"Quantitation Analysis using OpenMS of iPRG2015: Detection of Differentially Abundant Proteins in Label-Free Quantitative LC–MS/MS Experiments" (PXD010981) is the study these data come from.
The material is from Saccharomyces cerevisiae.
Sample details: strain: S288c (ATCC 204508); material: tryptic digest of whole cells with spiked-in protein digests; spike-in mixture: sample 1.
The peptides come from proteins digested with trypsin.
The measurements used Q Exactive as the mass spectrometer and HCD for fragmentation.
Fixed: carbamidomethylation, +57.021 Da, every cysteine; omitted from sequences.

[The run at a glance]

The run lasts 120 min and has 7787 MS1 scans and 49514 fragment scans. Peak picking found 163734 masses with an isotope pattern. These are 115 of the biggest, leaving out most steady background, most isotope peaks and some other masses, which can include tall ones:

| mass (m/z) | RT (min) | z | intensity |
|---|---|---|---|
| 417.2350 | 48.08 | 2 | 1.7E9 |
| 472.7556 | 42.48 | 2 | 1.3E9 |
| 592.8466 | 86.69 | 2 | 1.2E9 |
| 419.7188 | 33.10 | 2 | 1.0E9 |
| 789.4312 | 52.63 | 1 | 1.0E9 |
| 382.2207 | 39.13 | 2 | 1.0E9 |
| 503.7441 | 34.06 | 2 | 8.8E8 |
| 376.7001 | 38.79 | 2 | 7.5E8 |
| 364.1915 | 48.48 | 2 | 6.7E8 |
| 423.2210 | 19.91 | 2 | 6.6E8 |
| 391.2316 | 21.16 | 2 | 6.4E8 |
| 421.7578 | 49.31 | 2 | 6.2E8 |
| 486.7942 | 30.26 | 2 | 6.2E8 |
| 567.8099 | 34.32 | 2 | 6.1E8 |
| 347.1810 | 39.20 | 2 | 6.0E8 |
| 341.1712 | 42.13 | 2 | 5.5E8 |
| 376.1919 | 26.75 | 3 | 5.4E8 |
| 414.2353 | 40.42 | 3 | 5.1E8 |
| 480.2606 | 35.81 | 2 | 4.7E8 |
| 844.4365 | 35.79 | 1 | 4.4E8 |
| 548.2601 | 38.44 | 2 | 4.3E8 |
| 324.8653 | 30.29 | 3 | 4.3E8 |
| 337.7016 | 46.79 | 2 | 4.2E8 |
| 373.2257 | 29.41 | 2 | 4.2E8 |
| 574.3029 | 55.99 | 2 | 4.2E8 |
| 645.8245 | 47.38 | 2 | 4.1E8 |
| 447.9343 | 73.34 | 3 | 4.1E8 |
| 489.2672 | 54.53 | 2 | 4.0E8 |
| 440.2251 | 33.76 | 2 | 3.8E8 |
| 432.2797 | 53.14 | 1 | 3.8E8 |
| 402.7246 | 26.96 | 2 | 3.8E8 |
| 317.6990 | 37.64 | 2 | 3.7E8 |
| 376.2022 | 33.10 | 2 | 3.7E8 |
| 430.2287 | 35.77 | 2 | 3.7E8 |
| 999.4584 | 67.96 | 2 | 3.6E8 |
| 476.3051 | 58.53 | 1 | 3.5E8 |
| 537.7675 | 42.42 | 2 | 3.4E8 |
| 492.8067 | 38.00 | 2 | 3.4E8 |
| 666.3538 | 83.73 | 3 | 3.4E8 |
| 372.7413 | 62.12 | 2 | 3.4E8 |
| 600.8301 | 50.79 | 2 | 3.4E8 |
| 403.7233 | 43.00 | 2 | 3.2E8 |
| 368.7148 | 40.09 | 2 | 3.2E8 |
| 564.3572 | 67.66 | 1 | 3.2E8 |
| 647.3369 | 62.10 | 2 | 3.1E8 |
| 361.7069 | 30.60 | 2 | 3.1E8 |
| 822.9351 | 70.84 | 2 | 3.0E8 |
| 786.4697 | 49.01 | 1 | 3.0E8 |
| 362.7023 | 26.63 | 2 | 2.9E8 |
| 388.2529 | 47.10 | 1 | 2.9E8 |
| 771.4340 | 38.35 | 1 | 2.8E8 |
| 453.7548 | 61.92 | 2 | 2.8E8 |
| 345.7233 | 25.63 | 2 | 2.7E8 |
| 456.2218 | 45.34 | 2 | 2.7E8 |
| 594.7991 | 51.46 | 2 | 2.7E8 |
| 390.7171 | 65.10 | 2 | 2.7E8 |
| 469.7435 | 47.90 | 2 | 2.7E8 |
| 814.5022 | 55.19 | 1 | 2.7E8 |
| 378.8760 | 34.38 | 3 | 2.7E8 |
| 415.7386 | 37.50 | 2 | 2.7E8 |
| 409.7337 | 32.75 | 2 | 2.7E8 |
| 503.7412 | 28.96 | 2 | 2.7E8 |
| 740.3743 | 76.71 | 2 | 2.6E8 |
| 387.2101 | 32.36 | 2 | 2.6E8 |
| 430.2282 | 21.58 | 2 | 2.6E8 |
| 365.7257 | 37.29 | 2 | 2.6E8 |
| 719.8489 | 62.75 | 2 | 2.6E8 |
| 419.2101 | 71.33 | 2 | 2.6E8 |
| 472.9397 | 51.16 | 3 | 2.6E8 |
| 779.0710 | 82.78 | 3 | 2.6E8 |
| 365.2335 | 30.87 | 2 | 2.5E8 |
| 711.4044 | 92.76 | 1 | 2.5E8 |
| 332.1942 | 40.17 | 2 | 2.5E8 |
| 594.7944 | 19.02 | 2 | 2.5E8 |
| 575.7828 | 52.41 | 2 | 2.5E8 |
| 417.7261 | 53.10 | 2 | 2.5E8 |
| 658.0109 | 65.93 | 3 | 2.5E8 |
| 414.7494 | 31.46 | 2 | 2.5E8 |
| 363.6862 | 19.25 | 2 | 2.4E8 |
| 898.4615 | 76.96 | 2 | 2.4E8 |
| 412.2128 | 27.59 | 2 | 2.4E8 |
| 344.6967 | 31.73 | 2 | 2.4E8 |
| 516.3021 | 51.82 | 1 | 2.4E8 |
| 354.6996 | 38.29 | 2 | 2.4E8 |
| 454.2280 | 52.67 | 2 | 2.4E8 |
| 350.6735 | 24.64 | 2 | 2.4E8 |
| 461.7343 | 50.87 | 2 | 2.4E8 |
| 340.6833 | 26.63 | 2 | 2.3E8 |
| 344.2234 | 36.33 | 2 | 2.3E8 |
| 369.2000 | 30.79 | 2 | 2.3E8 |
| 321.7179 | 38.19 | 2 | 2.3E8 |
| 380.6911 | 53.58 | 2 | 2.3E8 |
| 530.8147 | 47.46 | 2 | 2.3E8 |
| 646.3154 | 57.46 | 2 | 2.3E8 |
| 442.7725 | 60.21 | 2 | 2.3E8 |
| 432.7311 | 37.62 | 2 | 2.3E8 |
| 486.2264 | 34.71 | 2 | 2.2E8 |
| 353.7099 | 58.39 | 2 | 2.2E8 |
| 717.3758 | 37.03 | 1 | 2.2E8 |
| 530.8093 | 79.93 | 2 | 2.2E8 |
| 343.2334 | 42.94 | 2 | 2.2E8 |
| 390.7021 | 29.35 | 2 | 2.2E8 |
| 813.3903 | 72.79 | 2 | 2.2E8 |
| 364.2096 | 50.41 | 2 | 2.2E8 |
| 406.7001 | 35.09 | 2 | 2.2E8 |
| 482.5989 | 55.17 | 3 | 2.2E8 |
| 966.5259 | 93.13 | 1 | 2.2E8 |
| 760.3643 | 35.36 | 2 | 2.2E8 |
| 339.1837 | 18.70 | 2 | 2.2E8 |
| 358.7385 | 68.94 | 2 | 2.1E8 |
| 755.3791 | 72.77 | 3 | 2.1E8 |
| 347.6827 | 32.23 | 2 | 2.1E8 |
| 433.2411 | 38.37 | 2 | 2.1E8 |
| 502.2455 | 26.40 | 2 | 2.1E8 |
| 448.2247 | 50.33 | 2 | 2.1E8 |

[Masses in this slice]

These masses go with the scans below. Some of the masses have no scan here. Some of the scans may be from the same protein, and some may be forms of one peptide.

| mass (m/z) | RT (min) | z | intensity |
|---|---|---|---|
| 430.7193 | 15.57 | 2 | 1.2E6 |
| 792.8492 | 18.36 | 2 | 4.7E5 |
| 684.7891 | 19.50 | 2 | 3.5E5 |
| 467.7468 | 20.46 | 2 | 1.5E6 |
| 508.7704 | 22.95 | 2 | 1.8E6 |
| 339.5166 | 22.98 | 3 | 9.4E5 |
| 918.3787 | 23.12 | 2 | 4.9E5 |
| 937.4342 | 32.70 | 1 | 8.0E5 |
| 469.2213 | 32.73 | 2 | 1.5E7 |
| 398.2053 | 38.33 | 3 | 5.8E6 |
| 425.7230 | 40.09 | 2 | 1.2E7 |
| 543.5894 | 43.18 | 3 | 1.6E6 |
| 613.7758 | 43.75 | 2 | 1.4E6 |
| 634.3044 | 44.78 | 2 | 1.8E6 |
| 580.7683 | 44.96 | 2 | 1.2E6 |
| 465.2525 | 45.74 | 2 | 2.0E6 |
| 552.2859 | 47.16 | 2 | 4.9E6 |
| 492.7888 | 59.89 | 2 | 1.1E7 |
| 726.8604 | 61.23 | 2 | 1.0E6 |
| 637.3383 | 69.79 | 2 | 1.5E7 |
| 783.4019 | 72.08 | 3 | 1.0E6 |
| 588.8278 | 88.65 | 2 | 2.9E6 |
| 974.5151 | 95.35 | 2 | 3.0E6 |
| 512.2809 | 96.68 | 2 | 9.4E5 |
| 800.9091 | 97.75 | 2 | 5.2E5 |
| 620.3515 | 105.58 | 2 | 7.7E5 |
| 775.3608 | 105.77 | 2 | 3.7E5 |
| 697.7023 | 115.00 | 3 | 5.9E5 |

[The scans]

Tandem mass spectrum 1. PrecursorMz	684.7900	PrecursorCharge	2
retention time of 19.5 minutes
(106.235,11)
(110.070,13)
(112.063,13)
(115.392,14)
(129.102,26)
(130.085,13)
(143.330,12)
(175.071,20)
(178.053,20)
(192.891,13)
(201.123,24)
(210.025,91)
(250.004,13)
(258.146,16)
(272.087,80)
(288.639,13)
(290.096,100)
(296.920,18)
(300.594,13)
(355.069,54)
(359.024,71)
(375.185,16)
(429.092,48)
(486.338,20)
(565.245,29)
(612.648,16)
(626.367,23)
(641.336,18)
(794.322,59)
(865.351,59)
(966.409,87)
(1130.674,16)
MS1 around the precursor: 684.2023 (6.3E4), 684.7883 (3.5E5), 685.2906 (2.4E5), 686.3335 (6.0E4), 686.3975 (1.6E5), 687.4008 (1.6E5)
Fragment ions: 565.25 = y5; 794.32 = y7; 865.35 = y8; 966.41 = y9; 175.07 = b2; 290.10 = b3; 129.10 = y1-H2O; 130.09 = y1-NH3; 258.15 = y2-H2O; 272.09 = b3-H2O
Likeliest peptide: SSDITANDSSDEK
Conf.: high
Protein: Serine/threonine-protein kinase SKY1 (SKY1, Q03656)

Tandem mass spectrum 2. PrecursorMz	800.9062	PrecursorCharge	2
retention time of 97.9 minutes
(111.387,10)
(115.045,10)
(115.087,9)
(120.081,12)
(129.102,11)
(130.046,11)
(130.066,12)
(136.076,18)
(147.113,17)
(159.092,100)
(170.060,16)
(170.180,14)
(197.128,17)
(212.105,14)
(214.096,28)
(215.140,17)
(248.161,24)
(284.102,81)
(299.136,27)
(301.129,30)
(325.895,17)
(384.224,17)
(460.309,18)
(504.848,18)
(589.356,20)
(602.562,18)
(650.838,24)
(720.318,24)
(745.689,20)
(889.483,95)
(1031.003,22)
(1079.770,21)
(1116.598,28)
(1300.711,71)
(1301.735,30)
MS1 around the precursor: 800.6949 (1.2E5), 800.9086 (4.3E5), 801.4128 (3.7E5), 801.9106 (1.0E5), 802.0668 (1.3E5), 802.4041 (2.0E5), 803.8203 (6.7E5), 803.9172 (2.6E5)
Fragment ions: 147.11 = y1; 248.16 = y2; 460.31 = y4; 589.36 = y5; 889.48 = y7; 1116.60 = y9; 1300.71 = y11; 650.84 = y11²⁺; 301.13 = b2; 129.10 = y1-H2O; 284.10 = b2-NH3; 197.13 = IT-H2O internal; 212.11 = NP internal; 215.14 = IT internal; 299.14 = NPS internal; 159.09 = immonium W
Likeliest peptide: WNPSNIWNEVITK
Conf.: high
Protein: Bud site selection protein 22 (BUD22, Q04347)

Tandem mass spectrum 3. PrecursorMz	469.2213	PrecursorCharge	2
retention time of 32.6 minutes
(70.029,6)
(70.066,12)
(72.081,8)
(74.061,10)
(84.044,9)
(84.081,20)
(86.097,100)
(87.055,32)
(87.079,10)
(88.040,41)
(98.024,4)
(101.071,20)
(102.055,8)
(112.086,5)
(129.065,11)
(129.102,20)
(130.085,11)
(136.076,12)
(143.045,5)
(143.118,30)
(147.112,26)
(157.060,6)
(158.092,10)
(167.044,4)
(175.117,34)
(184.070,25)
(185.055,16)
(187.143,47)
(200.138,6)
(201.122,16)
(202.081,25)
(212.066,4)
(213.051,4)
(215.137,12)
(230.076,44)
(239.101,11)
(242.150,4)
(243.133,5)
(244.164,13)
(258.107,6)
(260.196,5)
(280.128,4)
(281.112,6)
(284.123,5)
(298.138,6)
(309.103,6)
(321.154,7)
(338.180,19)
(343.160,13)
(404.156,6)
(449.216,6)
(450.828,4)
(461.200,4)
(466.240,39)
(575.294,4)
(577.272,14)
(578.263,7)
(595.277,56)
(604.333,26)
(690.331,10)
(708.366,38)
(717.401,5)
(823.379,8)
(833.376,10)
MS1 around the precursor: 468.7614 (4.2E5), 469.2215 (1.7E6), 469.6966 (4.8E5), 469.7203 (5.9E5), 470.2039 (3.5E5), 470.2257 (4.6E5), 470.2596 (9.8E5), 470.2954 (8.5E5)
Fragment ions: 175.12 = y1; 338.18 = y2; 466.24 = y3; 595.28 = y4; 298.14 = y4²⁺; 708.37 = y5; 823.38 = y6; 230.08 = b2; 343.16 = b3; 158.09 = y1-NH3; 321.15 = y2-NH3; 449.22 = y3-NH3; 577.27 = y4-H2O; 578.26 = y4-NH3; 212.07 = b2-H2O; 213.05 = b2-NH3; 87.06 = a1; 202.08 = a2; 215.14 = LE-CO internal; 243.13 = LE internal; 258.11 = EQ internal; 84.04 = immonium E-H2O; 86.10 = immonium L/I; 88.04 = immonium D; 101.07 = immonium Q; 102.06 = immonium E; 112.09 = immonium R-NH3; 136.08 = immonium Y
Likeliest peptide: NDLEQYR
Conf.: high
Protein: V-type proton ATPase subunit a, vacuolar isoform (VPH1, P32563)

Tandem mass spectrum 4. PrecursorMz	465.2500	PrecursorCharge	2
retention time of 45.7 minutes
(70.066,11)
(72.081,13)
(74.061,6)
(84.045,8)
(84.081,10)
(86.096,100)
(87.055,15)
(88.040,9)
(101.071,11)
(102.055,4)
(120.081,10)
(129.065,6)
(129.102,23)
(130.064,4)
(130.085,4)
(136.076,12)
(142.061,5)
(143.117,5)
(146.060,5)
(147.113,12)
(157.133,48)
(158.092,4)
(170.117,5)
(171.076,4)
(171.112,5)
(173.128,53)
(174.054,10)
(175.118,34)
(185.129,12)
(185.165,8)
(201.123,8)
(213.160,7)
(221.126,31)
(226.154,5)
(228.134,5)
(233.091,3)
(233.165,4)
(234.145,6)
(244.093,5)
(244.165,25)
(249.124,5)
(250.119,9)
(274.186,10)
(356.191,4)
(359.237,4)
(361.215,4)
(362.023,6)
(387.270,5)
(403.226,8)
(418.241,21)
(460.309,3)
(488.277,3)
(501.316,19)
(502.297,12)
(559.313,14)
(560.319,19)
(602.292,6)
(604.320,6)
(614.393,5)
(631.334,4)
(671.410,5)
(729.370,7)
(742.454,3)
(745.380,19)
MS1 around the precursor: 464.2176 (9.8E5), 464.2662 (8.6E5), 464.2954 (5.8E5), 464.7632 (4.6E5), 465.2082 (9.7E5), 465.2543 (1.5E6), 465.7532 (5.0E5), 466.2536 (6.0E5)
Fragment ions: 147.11 = y1; 244.17 = y2; 729.37 = y6; 201.12 = b2; 129.10 = y1-H2O; 130.09 = y1-NH3; 226.15 = y2-H2O; 356.19 = y6-H2O²⁺; 173.13 = a2; 70.07 = immonium P; 84.05 = immonium E-H2O; 84.08 = immonium K-NH3; 86.10 = immonium L/I; 88.04 = immonium D; 101.07 = immonium Q; 102.06 = immonium E
Likeliest peptide: SLQEDIPK
Conf.: fairly high
Protein: Mitochondrial-processing peptidase subunit beta (MAS1, P10507)

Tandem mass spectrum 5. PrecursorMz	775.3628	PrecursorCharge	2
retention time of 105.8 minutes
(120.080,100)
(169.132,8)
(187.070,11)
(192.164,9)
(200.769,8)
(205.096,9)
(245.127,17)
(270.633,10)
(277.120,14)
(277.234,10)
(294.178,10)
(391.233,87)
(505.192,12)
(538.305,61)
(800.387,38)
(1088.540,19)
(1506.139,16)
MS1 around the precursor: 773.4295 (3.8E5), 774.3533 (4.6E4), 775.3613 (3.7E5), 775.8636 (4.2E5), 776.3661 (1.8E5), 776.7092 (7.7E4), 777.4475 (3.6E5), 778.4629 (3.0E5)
Fragment ions: 294.18 = y2; 391.23 = y3; 538.31 = y4; 800.39 = y6; 187.07 = b2; 205.10 = GF internal; 245.13 = FP internal; 120.08 = immonium F
Likeliest peptide: EGFETSVFDFPFK
Conf.: fairly high
Protein: Transcription factor tau 91 kDa subunit (TFC6, Q06339)

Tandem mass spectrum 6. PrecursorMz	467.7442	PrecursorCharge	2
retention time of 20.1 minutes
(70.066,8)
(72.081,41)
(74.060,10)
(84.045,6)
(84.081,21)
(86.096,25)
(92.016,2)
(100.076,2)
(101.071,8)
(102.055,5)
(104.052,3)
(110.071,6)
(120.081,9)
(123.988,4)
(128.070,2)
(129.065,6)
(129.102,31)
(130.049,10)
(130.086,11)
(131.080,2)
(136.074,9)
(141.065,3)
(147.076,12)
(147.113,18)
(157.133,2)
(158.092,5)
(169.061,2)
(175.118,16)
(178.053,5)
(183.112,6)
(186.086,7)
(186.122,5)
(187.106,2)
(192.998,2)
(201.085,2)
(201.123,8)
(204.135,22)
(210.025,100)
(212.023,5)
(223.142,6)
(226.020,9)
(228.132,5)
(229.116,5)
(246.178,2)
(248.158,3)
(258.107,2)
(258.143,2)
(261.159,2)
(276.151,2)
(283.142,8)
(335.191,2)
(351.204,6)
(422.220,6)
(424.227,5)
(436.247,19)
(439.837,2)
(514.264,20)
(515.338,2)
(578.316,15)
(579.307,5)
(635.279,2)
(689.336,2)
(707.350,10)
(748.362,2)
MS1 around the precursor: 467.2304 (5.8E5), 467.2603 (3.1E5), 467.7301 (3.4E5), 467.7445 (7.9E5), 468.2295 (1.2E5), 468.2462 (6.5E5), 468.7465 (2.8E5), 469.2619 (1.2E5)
Fragment ions: 147.11 = y1; 248.16 = y2; 335.19 = y3; 422.22 = y4; 578.32 = y6; 707.35 = y7; 129.07 = b2; 228.13 = b3; 129.10 = y1-H2O; 130.09 = y1-NH3; 689.34 = y7-H2O; 101.07 = a2; 72.08 = immonium V; 74.06 = immonium T; 84.05 = immonium E-H2O; 84.08 = immonium K-NH3; 102.06 = immonium E
Likeliest peptide: GAVEGVSSTK
Conf.: high
Protein: Verprolin (VRP1, P37370)

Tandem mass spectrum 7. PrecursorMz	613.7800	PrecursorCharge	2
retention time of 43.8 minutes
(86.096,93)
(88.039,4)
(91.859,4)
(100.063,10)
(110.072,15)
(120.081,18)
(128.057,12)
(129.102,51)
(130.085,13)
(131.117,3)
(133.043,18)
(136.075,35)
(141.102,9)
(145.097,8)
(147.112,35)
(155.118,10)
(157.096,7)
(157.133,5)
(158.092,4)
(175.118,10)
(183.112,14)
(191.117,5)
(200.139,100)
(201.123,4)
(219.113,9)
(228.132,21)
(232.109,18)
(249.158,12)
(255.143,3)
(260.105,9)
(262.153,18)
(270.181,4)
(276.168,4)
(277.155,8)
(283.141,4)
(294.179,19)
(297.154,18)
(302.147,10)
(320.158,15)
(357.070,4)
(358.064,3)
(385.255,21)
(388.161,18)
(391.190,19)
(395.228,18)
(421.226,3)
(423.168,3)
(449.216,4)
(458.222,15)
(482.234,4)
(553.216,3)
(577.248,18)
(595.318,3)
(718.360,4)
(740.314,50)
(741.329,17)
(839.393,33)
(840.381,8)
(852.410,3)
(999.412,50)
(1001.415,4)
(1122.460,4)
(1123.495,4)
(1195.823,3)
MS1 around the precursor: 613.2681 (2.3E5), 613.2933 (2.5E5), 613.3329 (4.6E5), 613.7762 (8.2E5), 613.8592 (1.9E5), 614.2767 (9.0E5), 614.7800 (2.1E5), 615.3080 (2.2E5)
Fragment ions: 175.12 = y1; 391.19 = y3; 577.25 = y5; 740.31 = y6; 999.41 = y8; 228.13 = b2; 388.16 = b3; 158.09 = y1-NH3; 200.14 = a2; 232.11 = CV-CO internal; 260.11 = CV internal; 423.17 = CVY internal; 86.10 = immonium L/I; 88.04 = immonium D; 133.04 = immonium C(cam); 136.08 = immonium Y
Likeliest peptide: NICVYADESR
Conf.: fairly high
Protein: Long-chain-fatty-acid--CoA ligase 3 (FAA3, P39002)

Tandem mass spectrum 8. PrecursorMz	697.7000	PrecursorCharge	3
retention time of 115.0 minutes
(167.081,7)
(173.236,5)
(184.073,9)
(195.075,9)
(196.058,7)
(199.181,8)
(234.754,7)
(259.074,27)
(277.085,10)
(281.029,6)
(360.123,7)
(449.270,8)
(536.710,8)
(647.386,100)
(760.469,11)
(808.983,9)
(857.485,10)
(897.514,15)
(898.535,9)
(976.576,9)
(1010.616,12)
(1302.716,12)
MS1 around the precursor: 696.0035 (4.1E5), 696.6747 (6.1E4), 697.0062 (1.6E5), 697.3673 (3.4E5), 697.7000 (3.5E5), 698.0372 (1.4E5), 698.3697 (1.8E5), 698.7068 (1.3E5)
Fragment ions: no ion series assigned
Likeliest peptide: no confident match

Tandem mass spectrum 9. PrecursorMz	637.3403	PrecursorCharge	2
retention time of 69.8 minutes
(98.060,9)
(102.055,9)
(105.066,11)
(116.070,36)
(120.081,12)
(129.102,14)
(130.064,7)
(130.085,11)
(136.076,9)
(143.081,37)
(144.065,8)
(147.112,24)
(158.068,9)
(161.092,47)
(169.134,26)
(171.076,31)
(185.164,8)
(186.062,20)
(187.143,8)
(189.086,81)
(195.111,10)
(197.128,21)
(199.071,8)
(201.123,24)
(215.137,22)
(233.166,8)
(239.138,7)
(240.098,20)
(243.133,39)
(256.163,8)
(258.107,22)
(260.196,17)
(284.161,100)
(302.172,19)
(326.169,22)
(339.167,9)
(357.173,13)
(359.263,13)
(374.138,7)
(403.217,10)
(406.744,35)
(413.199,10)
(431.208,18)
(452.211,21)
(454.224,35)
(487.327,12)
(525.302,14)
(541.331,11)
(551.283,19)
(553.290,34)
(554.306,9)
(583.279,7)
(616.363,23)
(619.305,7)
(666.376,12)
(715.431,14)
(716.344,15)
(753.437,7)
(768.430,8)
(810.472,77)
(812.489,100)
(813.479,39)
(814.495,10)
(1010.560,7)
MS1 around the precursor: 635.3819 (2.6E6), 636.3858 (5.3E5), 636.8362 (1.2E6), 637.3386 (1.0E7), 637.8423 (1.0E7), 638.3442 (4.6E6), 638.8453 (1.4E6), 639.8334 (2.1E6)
Fragment ions: no ion series assigned
Likeliest peptide: no confident match

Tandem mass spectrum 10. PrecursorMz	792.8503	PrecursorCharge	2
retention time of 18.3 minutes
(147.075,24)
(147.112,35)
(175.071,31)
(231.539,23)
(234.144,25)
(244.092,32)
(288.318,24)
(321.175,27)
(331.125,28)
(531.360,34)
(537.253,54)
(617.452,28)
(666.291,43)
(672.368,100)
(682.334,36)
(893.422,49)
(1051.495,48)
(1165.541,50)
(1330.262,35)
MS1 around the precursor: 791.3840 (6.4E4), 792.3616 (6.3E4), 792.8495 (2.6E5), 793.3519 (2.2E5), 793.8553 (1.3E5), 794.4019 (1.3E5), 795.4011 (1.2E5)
Fragment ions: 147.11 = y1; 234.14 = y2; 321.18 = y3; 537.25 = y5; 666.29 = y6; 893.42 = y8; 1051.50 = y10; 1165.54 = y11; 175.07 = b2; 244.09 = b3-H2O; 331.13 = b4-H2O; 147.08 = a2
Likeliest peptide: SSSSANGTVQEDTSSK
Conf.: high
Protein: Serine/threonine-protein kinase SKY1 (SKY1, Q03656)

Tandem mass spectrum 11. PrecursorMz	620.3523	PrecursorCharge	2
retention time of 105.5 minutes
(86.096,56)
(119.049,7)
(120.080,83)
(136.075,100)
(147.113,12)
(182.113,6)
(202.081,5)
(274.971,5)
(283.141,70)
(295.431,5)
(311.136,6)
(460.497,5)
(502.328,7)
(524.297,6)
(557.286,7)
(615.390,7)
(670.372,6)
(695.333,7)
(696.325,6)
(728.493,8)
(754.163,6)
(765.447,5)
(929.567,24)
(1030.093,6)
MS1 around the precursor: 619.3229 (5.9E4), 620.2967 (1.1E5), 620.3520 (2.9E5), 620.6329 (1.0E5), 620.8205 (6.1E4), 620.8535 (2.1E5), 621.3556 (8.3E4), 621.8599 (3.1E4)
Fragment ions: 147.11 = y1; 502.33 = y4; 728.49 = y6; 929.57 = y8; 311.14 = b2; 283.14 = a2; 202.08 = SN internal; 86.10 = immonium L/I; 120.08 = immonium F; 136.08 = immonium Y
Likeliest peptide: YFSNLIELLK
Conf.: fairly high
Protein: ATPase histone chaperone YTA7 (YTA7, P40340)

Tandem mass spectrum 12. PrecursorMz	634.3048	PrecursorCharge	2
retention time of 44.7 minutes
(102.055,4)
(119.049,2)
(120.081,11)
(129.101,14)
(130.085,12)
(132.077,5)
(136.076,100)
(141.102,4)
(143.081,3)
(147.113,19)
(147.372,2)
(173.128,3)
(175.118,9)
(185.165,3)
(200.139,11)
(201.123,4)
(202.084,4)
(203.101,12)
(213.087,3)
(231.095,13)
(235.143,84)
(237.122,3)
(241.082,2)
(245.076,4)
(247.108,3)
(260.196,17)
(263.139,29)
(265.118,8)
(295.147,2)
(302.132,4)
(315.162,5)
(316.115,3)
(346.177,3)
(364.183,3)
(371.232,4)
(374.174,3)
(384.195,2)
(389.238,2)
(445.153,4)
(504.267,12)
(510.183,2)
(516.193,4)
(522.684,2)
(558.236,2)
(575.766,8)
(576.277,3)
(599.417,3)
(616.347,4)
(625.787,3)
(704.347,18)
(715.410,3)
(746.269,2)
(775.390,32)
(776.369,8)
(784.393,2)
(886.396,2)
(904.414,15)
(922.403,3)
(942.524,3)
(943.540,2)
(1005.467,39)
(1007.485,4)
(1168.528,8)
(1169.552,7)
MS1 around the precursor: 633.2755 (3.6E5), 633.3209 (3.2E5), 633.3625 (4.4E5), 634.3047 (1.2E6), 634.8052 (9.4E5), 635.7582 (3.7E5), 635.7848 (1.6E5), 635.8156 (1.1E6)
Fragment ions: 147.11 = y1; 260.20 = y2; 389.24 = y3; 504.27 = y4; 704.35 = y6; 775.39 = y7; 904.41 = y8; 1005.47 = y9; 1168.53 = y10; 263.14 = b2; 364.18 = b3; 129.10 = y1-H2O; 130.09 = y1-NH3; 371.23 = y3-H2O; 575.77 = y10-H2O²⁺; 346.18 = b3-H2O; 235.14 = a2; 625.79 = parent-NH3²⁺; 143.08 = AA internal; 203.10 = TE-CO internal; 213.09 = TE-H2O internal; 231.10 = TE internal; 237.12 = YT-CO internal; 245.08 = ED internal; 247.11 = YT-H2O internal; 265.12 = YT internal; 302.13 = TEA internal; 316.12 = AED internal; 445.15 = AEDE internal; 102.06 = immonium E; 136.08 = immonium Y
Likeliest peptide: VYTEAAEDEIK
Conf.: high
Protein: Serine/threonine-protein kinase SKY1 (SKY1, Q03656)

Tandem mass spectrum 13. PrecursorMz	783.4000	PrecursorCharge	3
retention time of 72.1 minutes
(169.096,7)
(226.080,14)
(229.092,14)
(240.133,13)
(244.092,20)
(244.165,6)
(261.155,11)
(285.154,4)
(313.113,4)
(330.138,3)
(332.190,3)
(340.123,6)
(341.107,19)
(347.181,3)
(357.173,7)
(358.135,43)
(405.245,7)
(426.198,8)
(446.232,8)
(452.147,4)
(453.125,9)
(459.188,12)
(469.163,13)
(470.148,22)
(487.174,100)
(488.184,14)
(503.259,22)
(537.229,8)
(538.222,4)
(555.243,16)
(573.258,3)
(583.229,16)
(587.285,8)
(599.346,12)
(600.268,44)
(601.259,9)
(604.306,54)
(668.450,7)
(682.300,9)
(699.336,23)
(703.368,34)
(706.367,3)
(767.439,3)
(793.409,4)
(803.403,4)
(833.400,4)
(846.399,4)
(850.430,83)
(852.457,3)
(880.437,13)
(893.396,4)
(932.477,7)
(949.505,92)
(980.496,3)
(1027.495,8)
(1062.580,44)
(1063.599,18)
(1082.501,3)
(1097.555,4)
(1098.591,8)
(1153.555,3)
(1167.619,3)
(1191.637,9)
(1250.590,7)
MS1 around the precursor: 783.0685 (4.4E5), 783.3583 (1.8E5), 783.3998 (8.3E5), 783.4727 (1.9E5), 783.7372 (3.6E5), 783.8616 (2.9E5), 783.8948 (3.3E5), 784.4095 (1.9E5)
Fragment ions: 706.37 = y7; 793.41 = y8; 880.44 = y9; 1082.50 = y11; 1153.56 = y12; 1250.59 = y13
Likeliest peptide: ATSAPAPPPPPLPAAMSSASTNSVK picked at isotope +1
Conf.: low
Protein: Verprolin (VRP1, P37370), if the peptide is right

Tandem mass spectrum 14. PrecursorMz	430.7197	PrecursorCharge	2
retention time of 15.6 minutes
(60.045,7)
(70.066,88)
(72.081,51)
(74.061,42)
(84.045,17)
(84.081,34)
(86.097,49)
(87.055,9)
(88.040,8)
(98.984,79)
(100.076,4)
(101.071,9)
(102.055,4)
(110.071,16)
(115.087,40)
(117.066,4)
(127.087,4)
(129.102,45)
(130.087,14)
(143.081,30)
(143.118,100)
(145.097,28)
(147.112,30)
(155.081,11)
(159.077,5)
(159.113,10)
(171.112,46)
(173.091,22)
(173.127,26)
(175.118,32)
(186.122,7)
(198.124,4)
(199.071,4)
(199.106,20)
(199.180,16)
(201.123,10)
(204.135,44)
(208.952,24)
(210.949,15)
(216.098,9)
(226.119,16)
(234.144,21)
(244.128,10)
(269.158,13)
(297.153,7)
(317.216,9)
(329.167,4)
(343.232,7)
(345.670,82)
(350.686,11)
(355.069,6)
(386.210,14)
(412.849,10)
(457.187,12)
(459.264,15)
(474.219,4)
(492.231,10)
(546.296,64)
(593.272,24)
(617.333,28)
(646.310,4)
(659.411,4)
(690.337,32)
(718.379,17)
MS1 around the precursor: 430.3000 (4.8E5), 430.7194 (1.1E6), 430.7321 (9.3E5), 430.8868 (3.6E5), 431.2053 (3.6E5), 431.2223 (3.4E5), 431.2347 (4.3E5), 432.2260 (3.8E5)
Fragment ions: 147.11 = y1; 234.14 = y2; 492.23 = y4; 593.27 = y5; 690.34 = y6; 345.67 = y6²⁺; 171.11 = b2; 129.10 = y1-H2O; 130.09 = y1-NH3; 474.22 = y4-H2O; 143.12 = a2; 60.05 = immonium S; 70.07 = immonium P; 72.08 = immonium V; 74.06 = immonium T; 84.05 = immonium E-H2O; 84.08 = immonium K-NH3; 102.06 = immonium E
Likeliest peptide: AVPTEESK
Conf.: high
Protein: GTP-binding protein YPT31/YPT8 (YPT31, P38555)

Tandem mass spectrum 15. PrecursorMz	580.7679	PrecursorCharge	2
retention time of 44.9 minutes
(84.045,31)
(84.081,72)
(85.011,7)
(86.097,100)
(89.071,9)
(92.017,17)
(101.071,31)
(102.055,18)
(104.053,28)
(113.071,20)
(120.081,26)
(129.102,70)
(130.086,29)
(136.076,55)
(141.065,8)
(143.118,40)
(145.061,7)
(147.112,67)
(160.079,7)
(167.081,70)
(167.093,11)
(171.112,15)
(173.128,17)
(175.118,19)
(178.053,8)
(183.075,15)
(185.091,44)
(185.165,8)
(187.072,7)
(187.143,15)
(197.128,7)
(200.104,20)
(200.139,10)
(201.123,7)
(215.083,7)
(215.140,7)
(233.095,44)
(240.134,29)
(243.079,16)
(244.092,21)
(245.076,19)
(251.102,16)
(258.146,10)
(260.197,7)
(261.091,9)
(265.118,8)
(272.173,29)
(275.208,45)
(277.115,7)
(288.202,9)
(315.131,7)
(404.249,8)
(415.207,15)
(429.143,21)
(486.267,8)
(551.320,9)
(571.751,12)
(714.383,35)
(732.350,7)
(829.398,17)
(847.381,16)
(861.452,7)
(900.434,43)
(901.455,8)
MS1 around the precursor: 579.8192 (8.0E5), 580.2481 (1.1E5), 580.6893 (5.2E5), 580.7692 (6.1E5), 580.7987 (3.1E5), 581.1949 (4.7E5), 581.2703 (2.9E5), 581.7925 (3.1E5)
Fragment ions: 147.11 = y1; 275.21 = y2; 404.25 = y3; 551.32 = y4; 714.38 = y5; 829.40 = y6; 415.21 = y6²⁺; 900.43 = y7; 261.09 = b2; 129.10 = y1-H2O; 130.09 = y1-NH3; 243.08 = b2-H2O; 429.14 = b4-H2O; 102.06 = a1; 233.10 = a2; 84.05 = immonium E-H2O; 84.08 = immonium K-NH3; 104.05 = immonium M; 120.08 = immonium F; 136.08 = immonium Y
Likeliest peptide: EMADYFEKK
Conf.: high
Protein: RNA annealing protein YRA1 (YRA1, Q12159)

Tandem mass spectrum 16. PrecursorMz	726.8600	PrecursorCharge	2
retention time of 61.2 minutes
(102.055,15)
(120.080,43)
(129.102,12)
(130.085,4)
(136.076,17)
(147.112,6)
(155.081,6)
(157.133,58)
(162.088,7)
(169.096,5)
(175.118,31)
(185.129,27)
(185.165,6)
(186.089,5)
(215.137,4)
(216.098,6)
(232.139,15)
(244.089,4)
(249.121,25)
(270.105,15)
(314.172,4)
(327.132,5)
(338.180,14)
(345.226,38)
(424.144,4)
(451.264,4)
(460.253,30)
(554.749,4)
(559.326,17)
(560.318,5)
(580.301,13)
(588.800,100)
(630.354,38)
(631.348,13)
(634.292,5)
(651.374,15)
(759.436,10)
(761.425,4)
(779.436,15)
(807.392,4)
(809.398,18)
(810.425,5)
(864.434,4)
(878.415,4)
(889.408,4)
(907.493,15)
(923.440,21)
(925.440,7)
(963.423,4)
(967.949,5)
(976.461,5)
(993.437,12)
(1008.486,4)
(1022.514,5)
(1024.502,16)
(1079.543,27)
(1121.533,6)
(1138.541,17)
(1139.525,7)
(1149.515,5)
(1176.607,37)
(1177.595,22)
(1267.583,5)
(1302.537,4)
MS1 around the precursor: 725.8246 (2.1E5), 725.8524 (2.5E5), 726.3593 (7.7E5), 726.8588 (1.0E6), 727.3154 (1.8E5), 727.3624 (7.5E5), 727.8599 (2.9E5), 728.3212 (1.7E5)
Fragment ions: 175.12 = y1; 338.18 = y2; 451.26 = y3; 651.37 = y5; 779.44 = y6; 907.49 = y7; 1022.51 = y8; 1079.54 = y9; 588.80 = y10²⁺; 761.43 = y6-H2O; 249.12 = a2; 155.08 = PG internal; 216.10 = QS internal; 244.09 = DQ internal; 270.11 = PGD internal; 102.06 = immonium E; 120.08 = immonium F; 136.08 = immonium Y
Likeliest peptide: FEPGDQQSLIYR
Conf.: high
Protein: Secreted protein CSS3 (CSS3, Q08300)

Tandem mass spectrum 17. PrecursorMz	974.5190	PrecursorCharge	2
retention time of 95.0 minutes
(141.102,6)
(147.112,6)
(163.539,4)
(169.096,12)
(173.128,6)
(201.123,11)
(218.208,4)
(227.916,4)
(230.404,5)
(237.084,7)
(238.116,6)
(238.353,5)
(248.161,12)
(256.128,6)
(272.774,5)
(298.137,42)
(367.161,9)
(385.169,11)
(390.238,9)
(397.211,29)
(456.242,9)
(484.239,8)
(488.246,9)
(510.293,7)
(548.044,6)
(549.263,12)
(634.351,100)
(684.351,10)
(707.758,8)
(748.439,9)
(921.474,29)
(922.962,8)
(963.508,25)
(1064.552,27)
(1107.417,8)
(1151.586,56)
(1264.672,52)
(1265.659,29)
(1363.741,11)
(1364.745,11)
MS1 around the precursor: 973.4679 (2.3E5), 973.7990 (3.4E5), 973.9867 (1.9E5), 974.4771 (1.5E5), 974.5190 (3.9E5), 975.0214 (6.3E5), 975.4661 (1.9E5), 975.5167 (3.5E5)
Fragment ions: 147.11 = y1; 390.24 = y4; 634.35 = y6; 963.51 = y9; 1064.55 = y10; 1151.59 = y11; 1264.67 = y12; 1363.74 = y13; 201.12 = b2; 456.24 = b5; 684.35 = b7; 173.13 = a2; 141.10 = PA-CO internal; 169.10 = PA internal; 238.12 = SPA-H2O internal; 256.13 = SPA internal; 298.14 = PAE internal; 385.17 = SPAE internal; 488.25 = PFSGV internal; 510.29 = PAEVL internal; 1364.75 = y13 13C
Likeliest peptide: ISSPAEVLSTSEIPFSGVK
Conf.: high
Protein: Homoaconitase, mitochondrial (LYS4, P49367)

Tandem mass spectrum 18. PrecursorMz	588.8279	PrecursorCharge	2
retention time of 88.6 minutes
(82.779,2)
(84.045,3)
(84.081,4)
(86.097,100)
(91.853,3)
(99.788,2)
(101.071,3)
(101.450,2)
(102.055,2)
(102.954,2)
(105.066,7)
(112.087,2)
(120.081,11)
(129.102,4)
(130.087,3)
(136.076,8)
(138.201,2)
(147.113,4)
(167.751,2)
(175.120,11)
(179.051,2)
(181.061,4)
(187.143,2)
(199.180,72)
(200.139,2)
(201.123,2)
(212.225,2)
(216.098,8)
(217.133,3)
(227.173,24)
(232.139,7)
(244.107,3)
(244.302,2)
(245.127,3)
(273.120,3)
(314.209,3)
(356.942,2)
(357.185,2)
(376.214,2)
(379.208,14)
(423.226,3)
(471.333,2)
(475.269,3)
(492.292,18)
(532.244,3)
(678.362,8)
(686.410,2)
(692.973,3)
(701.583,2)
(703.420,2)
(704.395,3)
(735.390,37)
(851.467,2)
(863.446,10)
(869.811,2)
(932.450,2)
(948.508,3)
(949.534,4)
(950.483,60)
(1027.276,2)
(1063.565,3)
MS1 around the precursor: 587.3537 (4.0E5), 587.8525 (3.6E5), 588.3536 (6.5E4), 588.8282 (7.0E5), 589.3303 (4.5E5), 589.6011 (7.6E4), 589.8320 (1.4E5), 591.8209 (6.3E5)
Fragment ions: 175.12 = y1; 232.14 = y2; 379.21 = y3; 492.29 = y4; 678.36 = y5; 735.39 = y6; 863.45 = y7; 950.48 = y8; 1063.57 = y9; 227.17 = b2; 314.21 = b3; 475.27 = y4-NH3; 199.18 = a2; 201.12 = LS internal; 216.10 = SQ internal; 244.11 = GW internal; 273.12 = SQG internal; 84.05 = immonium Q-NH3; 86.10 = immonium L/I; 101.07 = immonium Q; 112.09 = immonium R-NH3; 120.08 = immonium F
Likeliest peptide: LLSQGWLFGR
Conf.: high
Protein: Membrane-bound O-acyltransferase GUP1 (GUP1, P53154)

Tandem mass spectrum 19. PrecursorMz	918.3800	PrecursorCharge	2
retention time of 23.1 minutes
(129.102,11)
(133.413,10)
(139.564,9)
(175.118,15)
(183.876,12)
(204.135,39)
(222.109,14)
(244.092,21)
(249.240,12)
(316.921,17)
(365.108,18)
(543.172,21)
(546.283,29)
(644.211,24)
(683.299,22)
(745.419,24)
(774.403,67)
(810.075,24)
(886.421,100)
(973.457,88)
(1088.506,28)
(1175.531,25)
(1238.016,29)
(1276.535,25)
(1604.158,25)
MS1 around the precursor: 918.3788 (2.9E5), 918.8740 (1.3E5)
Fragment ions: 204.14 = y2; 546.28 = y5; 886.42 = y8; 973.46 = y9; 1088.51 = y10; 1175.53 = y11; 244.09 = b2; 129.10 = y1-H2O; 543.17 = b5-NH3; 644.21 = b6-NH3; 683.30 = PQDDQV internal
Likeliest peptide: QDSNDTSDSPQDDQVGK
Conf.: fairly high
Protein: Scramblase ANY1 (ANY1, Q03687)

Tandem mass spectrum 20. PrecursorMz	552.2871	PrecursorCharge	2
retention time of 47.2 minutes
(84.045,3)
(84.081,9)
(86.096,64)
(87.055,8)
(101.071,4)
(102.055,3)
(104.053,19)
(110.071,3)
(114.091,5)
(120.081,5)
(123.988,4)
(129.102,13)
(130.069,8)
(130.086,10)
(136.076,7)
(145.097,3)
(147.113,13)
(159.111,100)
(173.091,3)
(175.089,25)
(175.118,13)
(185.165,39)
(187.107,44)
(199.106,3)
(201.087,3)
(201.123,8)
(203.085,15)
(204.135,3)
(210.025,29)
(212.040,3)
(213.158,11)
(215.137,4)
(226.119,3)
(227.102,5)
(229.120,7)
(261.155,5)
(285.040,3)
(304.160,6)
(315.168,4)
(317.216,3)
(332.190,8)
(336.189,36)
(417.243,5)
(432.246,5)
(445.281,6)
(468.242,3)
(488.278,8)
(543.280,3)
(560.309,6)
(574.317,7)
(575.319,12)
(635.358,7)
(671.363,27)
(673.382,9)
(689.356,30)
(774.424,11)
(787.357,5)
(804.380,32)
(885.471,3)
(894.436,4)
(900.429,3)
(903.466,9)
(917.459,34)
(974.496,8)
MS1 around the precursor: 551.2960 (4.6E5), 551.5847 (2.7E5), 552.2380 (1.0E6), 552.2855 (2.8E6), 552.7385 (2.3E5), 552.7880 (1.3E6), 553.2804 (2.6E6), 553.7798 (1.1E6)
Fragment ions: 175.12 = y1; 304.16 = y2; 417.24 = y3; 488.28 = y4; 575.32 = y5; 689.36 = y6; 804.38 = y7; 917.46 = y8; 187.11 = b2; 787.36 = y7-NH3; 900.43 = y8-NH3; 159.11 = a2; 543.28 = parent-H2O²⁺; 185.17 = VL-CO internal; 213.16 = VL internal; 84.05 = immonium E-H2O; 86.10 = immonium L/I; 87.06 = immonium N; 102.06 = immonium E
Likeliest peptide: SVLDNSAIER
Conf.: high
Protein: Mitochondrial-processing peptidase subunit beta (MAS1, P10507)

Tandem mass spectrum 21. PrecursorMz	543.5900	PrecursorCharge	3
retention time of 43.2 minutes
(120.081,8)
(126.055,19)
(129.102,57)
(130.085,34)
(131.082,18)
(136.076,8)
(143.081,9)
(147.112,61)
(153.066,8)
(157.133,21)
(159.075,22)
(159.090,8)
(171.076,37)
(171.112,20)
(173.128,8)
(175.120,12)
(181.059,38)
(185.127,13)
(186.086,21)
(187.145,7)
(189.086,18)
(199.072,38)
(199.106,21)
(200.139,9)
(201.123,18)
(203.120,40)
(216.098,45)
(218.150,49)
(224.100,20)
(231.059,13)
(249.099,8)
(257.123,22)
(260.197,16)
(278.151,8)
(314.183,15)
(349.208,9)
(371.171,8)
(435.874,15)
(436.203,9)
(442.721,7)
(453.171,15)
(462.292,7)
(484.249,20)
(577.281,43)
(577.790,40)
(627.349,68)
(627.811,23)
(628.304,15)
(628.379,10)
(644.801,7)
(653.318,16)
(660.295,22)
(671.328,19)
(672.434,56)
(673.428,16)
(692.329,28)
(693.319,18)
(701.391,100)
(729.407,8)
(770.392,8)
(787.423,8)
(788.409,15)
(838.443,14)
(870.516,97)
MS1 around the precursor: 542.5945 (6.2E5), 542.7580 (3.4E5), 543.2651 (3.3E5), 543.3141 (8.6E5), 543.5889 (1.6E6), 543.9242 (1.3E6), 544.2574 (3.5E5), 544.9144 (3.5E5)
Fragment ions: 147.11 = y1; 218.15 = y2; 701.39 = y6; 838.44 = y7; 484.25 = y8²⁺; 577.28 = y10²⁺; 627.81 = y11²⁺; 671.33 = y12²⁺; 129.10 = y1-H2O; 130.09 = y1-NH3; 200.14 = y2-H2O; 201.12 = y2-NH3; 199.07 = b2-H2O; 189.09 = a2; 371.17 = PSW internal; 453.17 = GEEH internal; 159.09 = immonium W
Likeliest peptide: ESASTGEEHPSWIAK
Conf.: high
Protein: Bud site selection protein 22 (BUD22, Q04347)

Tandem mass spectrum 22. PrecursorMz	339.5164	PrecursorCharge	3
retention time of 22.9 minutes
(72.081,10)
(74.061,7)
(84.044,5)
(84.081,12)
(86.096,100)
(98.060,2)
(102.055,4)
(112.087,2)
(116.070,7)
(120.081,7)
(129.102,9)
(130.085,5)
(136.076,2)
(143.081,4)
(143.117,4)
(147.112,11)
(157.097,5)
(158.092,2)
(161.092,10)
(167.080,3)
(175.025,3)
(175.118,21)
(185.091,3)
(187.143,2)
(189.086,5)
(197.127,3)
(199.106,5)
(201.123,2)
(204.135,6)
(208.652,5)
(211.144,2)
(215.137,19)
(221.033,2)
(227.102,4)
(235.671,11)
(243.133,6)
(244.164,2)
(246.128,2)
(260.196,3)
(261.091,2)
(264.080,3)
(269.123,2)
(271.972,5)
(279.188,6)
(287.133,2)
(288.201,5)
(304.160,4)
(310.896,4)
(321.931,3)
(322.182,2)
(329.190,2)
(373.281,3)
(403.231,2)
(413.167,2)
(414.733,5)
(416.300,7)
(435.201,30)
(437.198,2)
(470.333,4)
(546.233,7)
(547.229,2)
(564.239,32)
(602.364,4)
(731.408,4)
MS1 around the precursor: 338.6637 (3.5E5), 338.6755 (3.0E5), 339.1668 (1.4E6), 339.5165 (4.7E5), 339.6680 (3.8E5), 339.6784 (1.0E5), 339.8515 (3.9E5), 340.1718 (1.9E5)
Fragment ions: 147.11 = y1; 74.06 = y1²⁺; 416.30 = y3; 208.65 = y3²⁺; 602.36 = y5; 731.41 = y6; 414.73 = y7²⁺; 189.09 = b2; 129.10 = y1-H2O; 130.09 = y1-NH3; 161.09 = a2; 413.17 = PEAD internal; 84.04 = immonium E-H2O; 84.08 = immonium K-NH3; 86.10 = immonium L/I; 102.06 = immonium E; 112.09 = immonium R-NH3
Likeliest peptide: TSPEADLRK
Conf.: high
Protein: Protein LTV1 (LTV1, P34078)

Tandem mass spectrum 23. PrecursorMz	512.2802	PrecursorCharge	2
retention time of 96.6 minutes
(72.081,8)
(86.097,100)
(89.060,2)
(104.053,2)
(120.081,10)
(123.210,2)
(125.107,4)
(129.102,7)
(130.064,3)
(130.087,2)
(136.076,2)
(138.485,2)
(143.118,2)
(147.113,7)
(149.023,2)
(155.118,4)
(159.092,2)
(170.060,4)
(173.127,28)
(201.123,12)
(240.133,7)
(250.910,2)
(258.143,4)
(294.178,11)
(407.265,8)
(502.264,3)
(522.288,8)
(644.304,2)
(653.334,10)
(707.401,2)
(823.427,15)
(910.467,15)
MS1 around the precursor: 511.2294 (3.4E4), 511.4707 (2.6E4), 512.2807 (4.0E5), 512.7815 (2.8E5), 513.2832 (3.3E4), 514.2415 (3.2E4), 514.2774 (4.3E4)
Fragment ions: 147.11 = y1; 294.18 = y2; 407.27 = y3; 522.29 = y4; 653.33 = y5; 823.43 = y7; 910.47 = y8; 201.12 = b2; 258.14 = b3; 502.26 = b5; 129.10 = y1-H2O; 130.09 = y1-NH3; 240.13 = b3-H2O; 173.13 = a2; 86.10 = immonium L/I; 104.05 = immonium M; 120.08 = immonium F
Likeliest peptide: LSGLMDLFK
Conf.: high
Protein: ATPase histone chaperone YTA7 (YTA7, P40340)

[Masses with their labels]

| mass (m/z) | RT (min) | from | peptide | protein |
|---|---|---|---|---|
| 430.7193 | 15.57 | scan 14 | AVPTEESK | YPT31 |
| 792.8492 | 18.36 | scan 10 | SSSSANGTVQEDTSSK | SKY1 |
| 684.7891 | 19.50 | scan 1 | SSDITANDSSDEK | SKY1 |
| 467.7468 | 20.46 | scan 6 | GAVEGVSSTK | VRP1 |
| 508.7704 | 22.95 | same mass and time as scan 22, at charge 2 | TSPEADLRK | LTV1 |
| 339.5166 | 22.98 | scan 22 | TSPEADLRK | LTV1 |
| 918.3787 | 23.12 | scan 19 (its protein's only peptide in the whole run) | QDSNDTSDSPQDDQVGK | ANY1 (rests on one peptide) |
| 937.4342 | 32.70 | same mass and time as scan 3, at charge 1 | NDLEQYR | VPH1 |
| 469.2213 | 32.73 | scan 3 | NDLEQYR | VPH1 |
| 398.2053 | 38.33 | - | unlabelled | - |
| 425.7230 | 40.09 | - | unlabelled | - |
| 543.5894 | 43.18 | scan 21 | ESASTGEEHPSWIAK | BUD22 |
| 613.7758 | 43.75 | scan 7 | NICVYADESR | FAA3 |
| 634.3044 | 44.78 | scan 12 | VYTEAAEDEIK | SKY1 |
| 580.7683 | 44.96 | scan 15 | EMADYFEKK | YRA1 |
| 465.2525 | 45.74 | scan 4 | SLQEDIPK | MAS1 |
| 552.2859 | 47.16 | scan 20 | SVLDNSAIER | MAS1 |
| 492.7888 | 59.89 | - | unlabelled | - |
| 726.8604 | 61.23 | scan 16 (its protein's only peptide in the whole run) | FEPGDQQSLIYR | CSS3 (rests on one peptide) |
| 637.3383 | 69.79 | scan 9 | unlabelled | - |
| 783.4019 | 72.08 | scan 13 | ATSAPAPPPPPLPAAMSSASTNSVK picked at isotope +1 (uncertain) | VRP1, if the peptide is right |
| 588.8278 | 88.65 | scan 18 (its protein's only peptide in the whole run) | LLSQGWLFGR | GUP1 (rests on one peptide) |
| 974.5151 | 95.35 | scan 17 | ISSPAEVLSTSEIPFSGVK | LYS4 |
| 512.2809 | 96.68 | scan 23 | LSGLMDLFK | YTA7 |
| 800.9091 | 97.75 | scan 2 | WNPSNIWNEVITK | BUD22 |
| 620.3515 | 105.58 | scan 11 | YFSNLIELLK | YTA7 |
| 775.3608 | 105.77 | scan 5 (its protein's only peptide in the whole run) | EGFETSVFDFPFK | TFC6 (rests on one peptide) |
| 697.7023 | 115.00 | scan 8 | unlabelled | - |

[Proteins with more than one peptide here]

- Scans 1, 10 and 12: 3 peptides of Serine/threonine-protein kinase SKY1 (SKY1, Q03656). These scans cover residues 69-84, 194-204 and 334-346 of its 742 residues.
- Scans 2 and 21: 2 peptides of Bud site selection protein 22 (BUD22, Q04347). These scans cover residues 181-193 and 485-499 of its 519 residues.
- Scans 4 and 20: 2 peptides of Mitochondrial-processing peptidase subunit beta (MAS1, P10507). These scans cover residues 114-121 and 133-142 of its 462 residues.
- Scans 11 and 23: 2 peptides of ATPase histone chaperone YTA7 (YTA7, P40340). These scans cover residues 908-917 and 983-991 of its 1379 residues.